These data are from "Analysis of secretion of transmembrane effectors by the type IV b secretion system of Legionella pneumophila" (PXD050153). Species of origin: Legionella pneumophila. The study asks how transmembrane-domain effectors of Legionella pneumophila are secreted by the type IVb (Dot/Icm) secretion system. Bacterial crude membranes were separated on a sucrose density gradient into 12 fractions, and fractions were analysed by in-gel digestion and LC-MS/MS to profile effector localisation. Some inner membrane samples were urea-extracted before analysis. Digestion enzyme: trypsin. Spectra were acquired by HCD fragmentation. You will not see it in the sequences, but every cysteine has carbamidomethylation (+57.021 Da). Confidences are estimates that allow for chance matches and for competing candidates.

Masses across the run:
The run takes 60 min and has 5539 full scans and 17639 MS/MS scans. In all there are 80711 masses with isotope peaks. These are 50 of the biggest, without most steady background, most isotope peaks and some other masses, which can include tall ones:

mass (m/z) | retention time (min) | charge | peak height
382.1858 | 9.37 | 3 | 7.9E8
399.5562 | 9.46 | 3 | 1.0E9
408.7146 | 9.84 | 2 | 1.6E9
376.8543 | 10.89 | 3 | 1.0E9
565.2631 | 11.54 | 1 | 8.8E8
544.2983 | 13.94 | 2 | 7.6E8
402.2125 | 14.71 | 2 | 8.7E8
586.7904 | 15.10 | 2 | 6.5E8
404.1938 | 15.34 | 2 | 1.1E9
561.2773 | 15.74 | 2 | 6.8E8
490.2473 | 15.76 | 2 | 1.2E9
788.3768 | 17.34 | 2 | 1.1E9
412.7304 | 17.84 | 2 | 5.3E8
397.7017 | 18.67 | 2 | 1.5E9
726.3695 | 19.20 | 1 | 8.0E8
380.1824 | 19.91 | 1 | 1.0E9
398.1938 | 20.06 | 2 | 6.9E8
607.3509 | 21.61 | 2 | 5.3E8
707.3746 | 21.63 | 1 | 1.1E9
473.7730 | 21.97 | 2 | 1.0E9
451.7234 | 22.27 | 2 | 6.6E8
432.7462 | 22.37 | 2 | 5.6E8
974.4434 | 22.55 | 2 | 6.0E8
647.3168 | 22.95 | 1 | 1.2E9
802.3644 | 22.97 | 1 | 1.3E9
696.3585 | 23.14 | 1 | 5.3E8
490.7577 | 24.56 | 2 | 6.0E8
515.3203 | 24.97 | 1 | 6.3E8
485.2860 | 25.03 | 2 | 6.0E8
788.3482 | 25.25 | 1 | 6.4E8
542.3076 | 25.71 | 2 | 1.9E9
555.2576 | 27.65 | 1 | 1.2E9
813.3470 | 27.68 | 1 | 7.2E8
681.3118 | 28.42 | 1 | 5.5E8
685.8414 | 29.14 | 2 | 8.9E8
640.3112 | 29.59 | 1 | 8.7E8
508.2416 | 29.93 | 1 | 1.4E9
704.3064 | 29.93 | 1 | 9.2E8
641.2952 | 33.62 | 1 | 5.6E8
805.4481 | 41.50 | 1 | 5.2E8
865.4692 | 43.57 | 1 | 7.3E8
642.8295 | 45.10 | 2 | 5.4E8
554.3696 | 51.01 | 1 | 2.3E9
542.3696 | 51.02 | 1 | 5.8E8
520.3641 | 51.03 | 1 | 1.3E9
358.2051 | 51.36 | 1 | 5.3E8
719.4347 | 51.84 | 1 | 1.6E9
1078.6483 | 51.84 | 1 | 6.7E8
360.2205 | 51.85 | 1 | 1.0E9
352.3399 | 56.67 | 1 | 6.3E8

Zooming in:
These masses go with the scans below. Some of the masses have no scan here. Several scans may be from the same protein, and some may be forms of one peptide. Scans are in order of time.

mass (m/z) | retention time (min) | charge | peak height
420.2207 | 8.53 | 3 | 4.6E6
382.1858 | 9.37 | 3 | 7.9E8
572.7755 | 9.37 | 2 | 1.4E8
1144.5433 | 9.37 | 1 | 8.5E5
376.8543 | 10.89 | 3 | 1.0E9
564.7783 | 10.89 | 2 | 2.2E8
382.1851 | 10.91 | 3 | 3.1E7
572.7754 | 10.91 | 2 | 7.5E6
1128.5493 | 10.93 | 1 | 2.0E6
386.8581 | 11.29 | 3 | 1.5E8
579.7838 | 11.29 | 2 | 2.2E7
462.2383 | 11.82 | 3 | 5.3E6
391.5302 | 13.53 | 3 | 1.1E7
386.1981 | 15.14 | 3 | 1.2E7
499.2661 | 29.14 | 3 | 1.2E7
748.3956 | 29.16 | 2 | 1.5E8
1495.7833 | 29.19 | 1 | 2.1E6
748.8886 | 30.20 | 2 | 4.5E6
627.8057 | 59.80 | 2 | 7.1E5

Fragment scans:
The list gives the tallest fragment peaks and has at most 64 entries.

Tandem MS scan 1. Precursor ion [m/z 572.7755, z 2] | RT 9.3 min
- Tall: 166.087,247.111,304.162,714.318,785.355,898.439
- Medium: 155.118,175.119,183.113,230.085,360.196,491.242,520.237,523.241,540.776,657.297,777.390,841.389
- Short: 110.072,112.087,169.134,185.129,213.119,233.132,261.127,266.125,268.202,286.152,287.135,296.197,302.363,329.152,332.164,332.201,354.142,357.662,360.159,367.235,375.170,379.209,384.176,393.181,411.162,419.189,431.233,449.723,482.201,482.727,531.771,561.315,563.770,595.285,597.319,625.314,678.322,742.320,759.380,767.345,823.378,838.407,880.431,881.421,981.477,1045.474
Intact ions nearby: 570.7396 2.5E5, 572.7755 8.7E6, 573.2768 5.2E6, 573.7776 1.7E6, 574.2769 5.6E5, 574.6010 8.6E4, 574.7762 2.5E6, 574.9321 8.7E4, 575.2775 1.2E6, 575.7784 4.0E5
Candidate: VM(ox)IAGHTDER
How sure: high
Could also be: n/a
Peak annotations: 110.072 -> imm(H), 112.087 -> imm(R-NH3), 175.119 -> y1, 183.113 -> b2-CH4SO, 185.129 -> int IA, 233.132 -> int M(ox)I-CO, 247.111 -> b2, 261.127 -> int M(ox)I, 266.125 -> int AGH, 286.152 -> y2-H2O, 287.135 -> y2-NH3, 296.197 -> b3-CH4SO, 304.162 -> y2, 329.152 -> y5++, 332.164 -> int M(ox)IA, 332.201 -> a3, 354.142 -> int HTD, 357.662 -> y6++, 360.196 -> b3, 367.235 -> b4-CH4SO, 379.209 -> int IAGH, 384.176 -> y7-H2O++, 393.181 -> y7++, 411.162 -> int GHTD, 419.189 -> y3, 431.233 -> b4, 449.723 -> y8++, 491.242 -> y9-CH4SO++, 520.237 -> y4, 523.241 -> y9++, 540.776 -> parent-CH4SO++, 561.315 -> b6-CH4SO, 563.770 -> parent-H2O++, 597.319 -> a6, 625.314 -> b6, 657.297 -> y5, 714.318 -> y6, 767.345 -> y7-H2O, 777.390 -> b8-CH4SO, 785.355 -> y7, 823.378 -> b8-H2O, 841.389 -> b8, 880.431 -> y8-H2O, 881.421 -> y8-NH3, 898.439 -> y8, 981.477 -> y9-CH4SO, 1045.474 -> y9

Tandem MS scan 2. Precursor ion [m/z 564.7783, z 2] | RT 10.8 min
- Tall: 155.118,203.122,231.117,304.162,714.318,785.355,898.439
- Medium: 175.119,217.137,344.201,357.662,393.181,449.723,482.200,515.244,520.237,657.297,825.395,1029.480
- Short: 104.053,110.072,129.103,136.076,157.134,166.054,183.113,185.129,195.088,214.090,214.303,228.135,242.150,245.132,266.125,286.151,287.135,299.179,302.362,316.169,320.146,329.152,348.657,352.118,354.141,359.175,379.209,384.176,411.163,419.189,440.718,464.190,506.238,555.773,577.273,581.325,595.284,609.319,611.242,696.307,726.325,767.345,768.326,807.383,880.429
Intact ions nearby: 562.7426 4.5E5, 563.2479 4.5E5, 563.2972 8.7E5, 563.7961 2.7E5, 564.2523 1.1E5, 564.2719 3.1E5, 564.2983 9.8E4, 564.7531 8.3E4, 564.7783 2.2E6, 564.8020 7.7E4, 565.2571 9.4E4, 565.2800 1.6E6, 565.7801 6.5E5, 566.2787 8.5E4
Compared with scan 1, this peptide measures about 15.99 Da lighter. Shared peaks include that scan's y5, y5++, y6, y6++, y7, y7++, y8 and y8++. Moved by the same mass: scan 1's b2 to 231.117, b3 to 344.201, b6 to 609.319, b8 to 825.395, y9 to 1029.480.
Candidate: VMIAGHTDER
How sure: high
Could also be: n/a
Peak annotations: 104.053 -> imm(M), 110.072 -> imm(H), 157.134 -> int IA-CO, 175.119 -> y1, 185.129 -> int IA, 195.088 -> int GH, 203.122 -> a2, 217.137 -> int MI-CO, 231.117 -> b2, 242.150 -> int IAG, 245.132 -> int MI, 266.125 -> int AGH, 286.151 -> y2-H2O, 287.135 -> y2-NH3, 304.162 -> y2, 316.169 -> int MIA, 320.146 -> y5-H2O++, 329.152 -> y5++, 344.201 -> b3, 348.657 -> y6-H2O++, 354.141 -> int HTD, 357.662 -> y6++, 379.209 -> int IAGH, 384.176 -> y7-H2O++, 393.181 -> y7++, 411.163 -> int GHTD, 419.189 -> y3, 440.718 -> y8-H2O++, 449.723 -> y8++, 506.238 -> y9-H2O++, 515.244 -> y9++, 520.237 -> y4, 555.773 -> parent-H2O++, 581.325 -> a6, 609.319 -> b6, 657.297 -> y5, 696.307 -> y6-H2O, 714.318 -> y6, 767.345 -> y7-H2O, 768.326 -> y7-NH3, 785.355 -> y7, 807.383 -> b8-H2O, 825.395 -> b8, 880.429 -> y8-H2O, 898.439 -> y8, 1029.480 -> y9

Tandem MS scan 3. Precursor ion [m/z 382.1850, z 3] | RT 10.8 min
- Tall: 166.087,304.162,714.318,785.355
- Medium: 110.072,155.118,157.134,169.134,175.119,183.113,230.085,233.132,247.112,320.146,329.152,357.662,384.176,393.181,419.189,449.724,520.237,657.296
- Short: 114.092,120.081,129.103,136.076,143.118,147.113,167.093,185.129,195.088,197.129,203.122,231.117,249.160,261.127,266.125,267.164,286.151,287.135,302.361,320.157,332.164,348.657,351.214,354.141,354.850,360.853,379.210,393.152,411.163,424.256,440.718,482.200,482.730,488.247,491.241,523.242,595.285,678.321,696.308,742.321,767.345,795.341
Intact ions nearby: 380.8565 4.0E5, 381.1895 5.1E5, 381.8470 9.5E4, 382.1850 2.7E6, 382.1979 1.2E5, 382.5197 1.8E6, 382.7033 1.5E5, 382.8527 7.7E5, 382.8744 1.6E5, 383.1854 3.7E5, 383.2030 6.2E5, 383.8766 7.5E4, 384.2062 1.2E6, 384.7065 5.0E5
The same neutral mass as scan 1, at another charge, but 2 min later. The peaks in common include that scan's y5, y5++, y6, y6++, y7, y7++, y8++ and y9++.
Candidate: VM(ox)IAGHTDER
How sure: high
Could also be: n/a
Peak annotations: 110.072 -> imm(H), 157.134 -> int IA-CO, 167.093 -> int GH-CO, 175.119 -> y1, 183.113 -> b2-CH4SO, 185.129 -> int IA, 195.088 -> int GH, 233.132 -> int M(ox)I-CO, 247.112 -> b2, 261.127 -> int M(ox)I, 266.125 -> int AGH, 286.151 -> y2-H2O, 287.135 -> y2-NH3, 304.162 -> y2, 320.146 -> y5-H2O++, 329.152 -> y5++, 332.164 -> int M(ox)IA, 348.657 -> y6-H2O++, 354.141 -> int HTD, 357.662 -> y6++, 360.853 -> parent-CH4SO+++, 379.210 -> int IAGH, 384.176 -> y7-H2O++, 393.181 -> y7++, 411.163 -> int GHTD, 419.189 -> y3, 424.256 -> b5-CH4SO, 440.718 -> y8-H2O++, 449.724 -> y8++, 491.241 -> y9-CH4SO++, 520.237 -> y4, 523.242 -> y9++, 657.296 -> y5, 696.308 -> y6-H2O, 714.318 -> y6, 767.345 -> y7-H2O, 785.355 -> y7

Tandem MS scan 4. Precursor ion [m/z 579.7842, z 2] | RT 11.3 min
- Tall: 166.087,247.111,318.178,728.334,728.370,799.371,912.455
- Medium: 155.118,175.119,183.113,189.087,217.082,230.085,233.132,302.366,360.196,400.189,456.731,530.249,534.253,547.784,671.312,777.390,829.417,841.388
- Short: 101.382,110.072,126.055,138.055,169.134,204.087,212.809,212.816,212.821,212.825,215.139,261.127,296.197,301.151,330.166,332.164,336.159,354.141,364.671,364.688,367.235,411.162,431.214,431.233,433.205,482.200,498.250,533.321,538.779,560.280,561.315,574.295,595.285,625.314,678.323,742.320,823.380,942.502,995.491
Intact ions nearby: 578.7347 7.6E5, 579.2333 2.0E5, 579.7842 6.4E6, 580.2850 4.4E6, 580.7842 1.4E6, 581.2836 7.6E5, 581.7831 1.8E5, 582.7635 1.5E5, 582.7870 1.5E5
Relative to scan 1, this peptide measures about 14.02 Da heavier. Shared peaks include scan 1's b2, b3, b4, b6, b8 and y1. Moved by the same mass, divided by the ion's charge: scan 1's y2 to 318.178, y3 to 433.205, y4 to 534.253, y5 to 671.312, y5++ to 336.159.
Candidate: VM(ox)IAGHTDE(me)R
How sure: fairly high
Could also be: n/a
Peak annotations: 110.072 -> imm(H), 175.119 -> y1, 183.113 -> b2-CH4SO, 189.087 -> int TD-CO, 217.082 -> int TD, 233.132 -> int M(ox)I-CO, 247.111 -> b2, 261.127 -> int M(ox)I, 296.197 -> b3-CH4SO, 301.151 -> y2-NH3, 318.178 -> y2, 332.164 -> int M(ox)IA, 336.159 -> y5++, 354.141 -> int HTD, 360.196 -> b3, 364.671 -> y6++, 367.235 -> b4-CH4SO, 400.189 -> y7++, 411.162 -> int GHTD, 431.233 -> b4, 433.205 -> y3, 456.731 -> y8++, 498.250 -> y9-CH4SO++, 530.249 -> y9++, 534.253 -> y4, 547.784 -> parent-CH4SO++, 561.315 -> b6-CH4SO, 625.314 -> b6, 671.312 -> y5, 728.334 -> y6, 777.390 -> b8-CH4SO, 799.371 -> y7, 823.380 -> b8-H2O, 841.388 -> b8, 912.455 -> y8, 995.491 -> y9-CH4SO

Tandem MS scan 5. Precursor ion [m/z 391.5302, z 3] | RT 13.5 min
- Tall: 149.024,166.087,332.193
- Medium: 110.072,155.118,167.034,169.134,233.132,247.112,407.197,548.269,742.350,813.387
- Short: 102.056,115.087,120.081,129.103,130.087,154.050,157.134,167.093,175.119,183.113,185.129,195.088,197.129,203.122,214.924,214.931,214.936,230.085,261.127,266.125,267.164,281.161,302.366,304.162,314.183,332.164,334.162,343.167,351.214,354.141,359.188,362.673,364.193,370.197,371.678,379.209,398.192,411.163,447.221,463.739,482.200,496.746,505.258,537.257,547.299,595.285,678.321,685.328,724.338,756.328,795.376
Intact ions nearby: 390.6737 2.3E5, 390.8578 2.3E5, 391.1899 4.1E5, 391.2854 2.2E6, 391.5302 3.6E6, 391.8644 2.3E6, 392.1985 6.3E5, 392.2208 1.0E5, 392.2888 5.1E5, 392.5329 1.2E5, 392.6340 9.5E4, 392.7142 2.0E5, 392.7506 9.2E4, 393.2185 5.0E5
Compared with scan 4, this peptide measures about 14.01 Da heavier. Recurring here: scan 4's b2. Shifted by that mass, divided by the ion's charge: that scan's y2 to 332.193, y3 to 447.221, y4 to 548.269, y5 to 685.328, y5++ to 343.167.
Candidate: VM(ox)IAGHTDE(me)R(me)
How sure: low
Could also be: VM(ox)IAGHTD(me)E(me)R (very low)
Positional isomers that this scan does not fully resolve.
Peak annotations under the best match: 110.072 -> imm(H), 183.113 -> b2-CH4SO, 247.112 -> b2, 266.125 -> y4-NH3++, 314.183 -> y2-H2O, 332.164 -> int M(ox)IA, 332.193 -> y2, 334.162 -> y5-H2O++, 343.167 -> y5++, 354.141 -> int HTD, 362.673 -> y6-H2O++, 370.197 -> parent-CH4SO+++, 371.678 -> y6++, 379.209 -> int IAGH, 398.192 -> y7-H2O++, 407.197 -> y7++, 411.163 -> int GHTD, 447.221 -> y3, 463.739 -> y8++, 505.258 -> y9-CH4SO++, 537.257 -> y9++, 548.269 -> y4, 685.328 -> y5, 724.338 -> y6-H2O, 742.350 -> y6, 795.376 -> y7-H2O, 813.387 -> y7

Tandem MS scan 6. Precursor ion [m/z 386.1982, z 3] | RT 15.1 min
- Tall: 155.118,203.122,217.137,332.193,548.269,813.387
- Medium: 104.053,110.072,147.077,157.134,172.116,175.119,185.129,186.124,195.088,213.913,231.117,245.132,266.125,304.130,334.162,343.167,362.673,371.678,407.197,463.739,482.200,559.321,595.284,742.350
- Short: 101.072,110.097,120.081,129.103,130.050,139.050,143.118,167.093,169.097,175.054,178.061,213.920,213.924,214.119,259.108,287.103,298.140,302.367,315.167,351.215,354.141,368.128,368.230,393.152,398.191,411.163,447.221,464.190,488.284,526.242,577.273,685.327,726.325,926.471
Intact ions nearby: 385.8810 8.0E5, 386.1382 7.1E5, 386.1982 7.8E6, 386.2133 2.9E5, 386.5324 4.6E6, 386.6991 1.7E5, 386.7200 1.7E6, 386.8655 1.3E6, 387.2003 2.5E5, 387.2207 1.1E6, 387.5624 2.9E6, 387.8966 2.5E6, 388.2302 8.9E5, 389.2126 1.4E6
Relative to scan 2, this peptide measures about 28.03 Da heavier. The peaks in common include scan 2's b2 and y1. Shifted by that mass, divided by the ion's charge: that scan's y3 to 447.221, y4 to 548.269, y5 to 685.327, y5++ to 343.167, y6 to 742.350.
Candidate: VMIAGHTD(me)E(me)R
How sure: low
Could also be: VMIAGHTDE(me)R(me) (very low)
Positional isomers that this scan does not fully resolve.
Peak annotations under the best match: 104.053 -> imm(M), 110.072 -> imm(H), 157.134 -> int IA-CO, 167.093 -> int GH-CO, 175.119 -> y1, 185.129 -> int IA, 195.088 -> int GH, 203.122 -> a2, 217.137 -> int MI-CO, 231.117 -> b2, 245.132 -> int MI, 266.125 -> y4-NH3++, 334.162 -> y5-H2O++, 343.167 -> y5++, 362.673 -> y6-H2O++, 371.678 -> y6++, 398.191 -> y7-H2O++, 407.197 -> y7++, 447.221 -> y3, 463.739 -> y8++, 548.269 -> y4, 685.327 -> y5, 742.350 -> y6, 813.387 -> y7, 926.471 -> y8

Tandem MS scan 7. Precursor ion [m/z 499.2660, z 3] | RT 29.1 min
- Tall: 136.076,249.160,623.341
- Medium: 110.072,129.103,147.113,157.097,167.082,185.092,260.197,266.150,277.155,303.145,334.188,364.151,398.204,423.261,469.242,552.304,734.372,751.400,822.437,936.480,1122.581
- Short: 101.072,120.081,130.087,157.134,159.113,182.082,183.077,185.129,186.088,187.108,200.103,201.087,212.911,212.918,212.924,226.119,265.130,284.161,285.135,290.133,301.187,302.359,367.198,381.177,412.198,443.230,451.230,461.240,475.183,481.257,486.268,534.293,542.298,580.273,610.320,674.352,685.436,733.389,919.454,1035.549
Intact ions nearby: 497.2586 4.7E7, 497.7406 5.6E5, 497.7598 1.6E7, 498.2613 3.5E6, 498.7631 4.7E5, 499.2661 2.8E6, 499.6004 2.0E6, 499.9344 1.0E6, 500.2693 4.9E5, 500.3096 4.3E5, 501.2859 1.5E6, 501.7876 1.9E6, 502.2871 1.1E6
Candidate: YLPSVNAQAEYLK
How sure: high
Could also be: n/a
Peak annotations: 101.072 -> imm(Q), 129.103 -> y1-H2O, 130.087 -> y1-NH3, 136.076 -> imm(Y), 147.113 -> y1, 157.097 -> int PS-CO, 159.113 -> int SV-CO, 167.082 -> int PS-H2O, 183.077 -> int AE-H2O, 185.092 -> int PS, 186.088 -> int NA, 187.108 -> int SV, 200.103 -> int AQ, 201.087 -> int AE, 249.160 -> a2, 260.197 -> y2, 266.150 -> int PSV-H2O, 277.155 -> b2, 284.161 -> int PSV, 364.151 -> int AEY, 367.198 -> y6-H2O++, 398.204 -> int PSVN, 423.261 -> y3, 443.230 -> b4-H2O, 461.240 -> b4, 469.242 -> int PSVNA, 534.293 -> y4-H2O, 542.298 -> b5-H2O, 552.304 -> y4, 610.320 -> y11++, 623.341 -> y5, 674.352 -> b6, 733.389 -> y6-H2O, 734.372 -> y6-NH3, 751.400 -> y6, 822.437 -> y7, 919.454 -> y8-NH3, 936.480 -> y8, 1035.549 -> y9, 1122.581 -> y10

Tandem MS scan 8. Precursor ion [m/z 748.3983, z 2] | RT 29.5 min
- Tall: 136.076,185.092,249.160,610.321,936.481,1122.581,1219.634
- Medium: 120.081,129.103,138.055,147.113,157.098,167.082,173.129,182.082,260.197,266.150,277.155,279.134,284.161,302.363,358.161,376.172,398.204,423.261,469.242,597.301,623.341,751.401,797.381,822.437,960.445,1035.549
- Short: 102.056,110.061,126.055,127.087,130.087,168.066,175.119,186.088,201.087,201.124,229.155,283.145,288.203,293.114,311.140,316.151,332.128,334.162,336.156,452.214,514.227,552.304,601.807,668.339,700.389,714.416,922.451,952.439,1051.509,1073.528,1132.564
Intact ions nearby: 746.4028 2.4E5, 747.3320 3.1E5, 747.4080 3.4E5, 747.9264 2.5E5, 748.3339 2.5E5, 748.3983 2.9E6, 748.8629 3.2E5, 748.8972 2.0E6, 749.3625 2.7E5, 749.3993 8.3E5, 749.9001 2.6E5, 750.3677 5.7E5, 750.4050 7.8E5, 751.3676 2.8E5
The same neutral mass as scan 7, at another charge and at about the same time. Recurring here: that scan's y4, y5, y6, y7, y8, y9, y10 and y11++.
Candidate: YLPSVNAQAEYLK
How sure: high
Could also be: n/a
Peak annotations: 102.056 -> imm(E), 129.103 -> y1-H2O, 130.087 -> y1-NH3, 136.076 -> imm(Y), 147.113 -> y1, 157.098 -> int PS-CO, 167.082 -> int PS-H2O, 185.092 -> int PS, 186.088 -> int NA, 201.087 -> int AE, 249.160 -> a2, 260.197 -> y2, 266.150 -> int PSV-H2O, 277.155 -> b2, 284.161 -> int PSV, 293.114 -> int EY, 398.204 -> int PSVN, 423.261 -> y3, 469.242 -> int PSVNA, 552.304 -> y4, 597.301 -> int PSVNAQ, 601.807 -> y11-NH3++, 610.321 -> y11++, 623.341 -> y5, 751.401 -> y6, 822.437 -> y7, 936.481 -> y8, 1035.549 -> y9, 1073.528 -> b10, 1122.581 -> y10, 1219.634 -> y11

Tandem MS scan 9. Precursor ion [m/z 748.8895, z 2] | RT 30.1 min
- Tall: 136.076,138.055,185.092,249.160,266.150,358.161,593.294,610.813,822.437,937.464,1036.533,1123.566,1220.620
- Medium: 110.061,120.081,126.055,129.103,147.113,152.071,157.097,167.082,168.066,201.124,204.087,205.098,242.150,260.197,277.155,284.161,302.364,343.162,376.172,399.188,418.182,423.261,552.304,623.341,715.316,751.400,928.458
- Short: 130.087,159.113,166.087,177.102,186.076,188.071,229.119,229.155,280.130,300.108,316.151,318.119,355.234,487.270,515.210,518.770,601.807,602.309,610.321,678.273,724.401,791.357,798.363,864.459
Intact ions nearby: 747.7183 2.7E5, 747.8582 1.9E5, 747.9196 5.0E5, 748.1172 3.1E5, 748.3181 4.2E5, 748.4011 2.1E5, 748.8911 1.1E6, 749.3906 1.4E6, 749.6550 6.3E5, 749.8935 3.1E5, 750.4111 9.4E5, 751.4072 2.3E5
Relative to scan 8, this peptide measures about 0.98 Da heavier. The peaks in common include that scan's b2, y1, y2, y3, y4, y5, y6 and y7. Shifted by that mass, divided by the ion's charge: that scan's y8 to 937.464, y9 to 1036.533, y10 to 1123.566, y11 to 1220.620, y11++ to 610.813.
Candidate: YLPSVN(deam)AQAEYLK
How sure: high
Could also be: n/a
Peak annotations: 129.103 -> y1-H2O, 130.087 -> y1-NH3, 136.076 -> imm(Y), 147.113 -> y1, 157.097 -> int PS-CO, 167.082 -> int PS-H2O, 185.092 -> int PS, 249.160 -> a2, 260.197 -> y2, 266.150 -> int PSV-H2O, 277.155 -> b2, 284.161 -> int PSV, 399.188 -> int PSVN(deam), 423.261 -> y3, 518.770 -> y9++, 552.304 -> y4, 601.807 -> y11-H2O++, 602.309 -> y11-H2O++ iso1, 610.813 -> y11++, 623.341 -> y5, 751.400 -> y6, 822.437 -> y7, 937.464 -> y8, 1036.533 -> y9, 1123.566 -> y10, 1220.620 -> y11

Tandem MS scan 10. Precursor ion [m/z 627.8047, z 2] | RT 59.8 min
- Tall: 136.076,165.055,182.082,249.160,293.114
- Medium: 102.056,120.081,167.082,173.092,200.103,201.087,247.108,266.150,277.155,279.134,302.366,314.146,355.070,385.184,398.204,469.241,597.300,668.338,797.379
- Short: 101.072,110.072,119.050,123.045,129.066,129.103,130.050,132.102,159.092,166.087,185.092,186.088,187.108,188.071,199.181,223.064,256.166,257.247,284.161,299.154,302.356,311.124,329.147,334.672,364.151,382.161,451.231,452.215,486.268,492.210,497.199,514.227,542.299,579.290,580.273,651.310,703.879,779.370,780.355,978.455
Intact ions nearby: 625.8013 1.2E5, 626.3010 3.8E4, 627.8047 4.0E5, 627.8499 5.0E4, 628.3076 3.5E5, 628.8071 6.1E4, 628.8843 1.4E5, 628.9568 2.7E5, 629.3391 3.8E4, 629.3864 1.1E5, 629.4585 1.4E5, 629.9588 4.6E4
Relative to scan 7, this peptide measures about 241.18 Da lighter. Recurring here: that scan's b2. Moved by the same mass: scan 7's y3 to 182.082 (y1 here), y4 to 311.124 (y2 here), y5 to 382.161 (y3 here).
Candidate: YLPSVNAQAEY
How sure: medium
Could also be: n/a
Peak annotations: 101.072 -> imm(Q), 102.056 -> imm(E), 136.076 -> imm(Y), 167.082 -> int PS-H2O, 173.092 -> int AE-CO, 182.082 -> y1, 185.092 -> int PS, 186.088 -> int NA, 187.108 -> int SV, 200.103 -> int AQ, 201.087 -> int AE, 249.160 -> a2, 266.150 -> int PSV-H2O, 277.155 -> b2, 284.161 -> int PSV, 293.114 -> y2-H2O, 311.124 -> y2, 314.146 -> int NAQ, 329.147 -> int QAE, 364.151 -> y3-H2O, 382.161 -> y3, 385.184 -> int NAQA, 398.204 -> int PSVN, 469.241 -> int PSVNA, 492.210 -> y4-H2O, 542.299 -> b5-H2O, 597.300 -> int PSVNAQ, 978.455 -> y9

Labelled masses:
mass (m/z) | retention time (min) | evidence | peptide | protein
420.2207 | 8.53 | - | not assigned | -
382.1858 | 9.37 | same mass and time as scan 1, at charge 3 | VM(ox)IAGHTDER | pal
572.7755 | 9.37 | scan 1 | VM(ox)IAGHTDER | pal
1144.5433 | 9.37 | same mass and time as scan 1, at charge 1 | VM(ox)IAGHTDER | pal
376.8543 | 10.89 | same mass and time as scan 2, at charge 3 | VMIAGHTDER | pal
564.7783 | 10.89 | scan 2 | VMIAGHTDER | pal
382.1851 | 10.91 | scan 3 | VM(ox)IAGHTDER | pal
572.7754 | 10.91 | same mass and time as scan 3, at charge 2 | VM(ox)IAGHTDER | pal
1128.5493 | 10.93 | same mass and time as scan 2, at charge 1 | VMIAGHTDER | pal
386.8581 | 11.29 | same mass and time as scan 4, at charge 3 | VM(ox)IAGHTDE(me)R | pal
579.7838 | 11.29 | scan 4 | VM(ox)IAGHTDE(me)R | pal
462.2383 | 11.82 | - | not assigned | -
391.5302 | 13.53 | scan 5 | VM(ox)IAGHTDE(me)R(me) (site uncertain) | pal
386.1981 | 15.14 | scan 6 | VMIAGHTD(me)E(me)R (site uncertain) | pal
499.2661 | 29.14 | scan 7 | YLPSVNAQAEYLK | pal
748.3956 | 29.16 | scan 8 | YLPSVNAQAEYLK | pal
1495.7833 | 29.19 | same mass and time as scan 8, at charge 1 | YLPSVNAQAEYLK | pal
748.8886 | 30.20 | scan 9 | YLPSVN(deam)AQAEYLK | pal
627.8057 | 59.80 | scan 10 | YLPSVNAQAEY (uncertain) | pal, if the peptide is right

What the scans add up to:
- Scans 1, 2, 3, 4, 5, 6, 7, 8 and 9: 2 peptides of Peptidoglycan-associated lipoprotein (pal, P26493). These scans cover residues 83-95 and 102-111 of its 176 residues. Scan 10 may belong here too.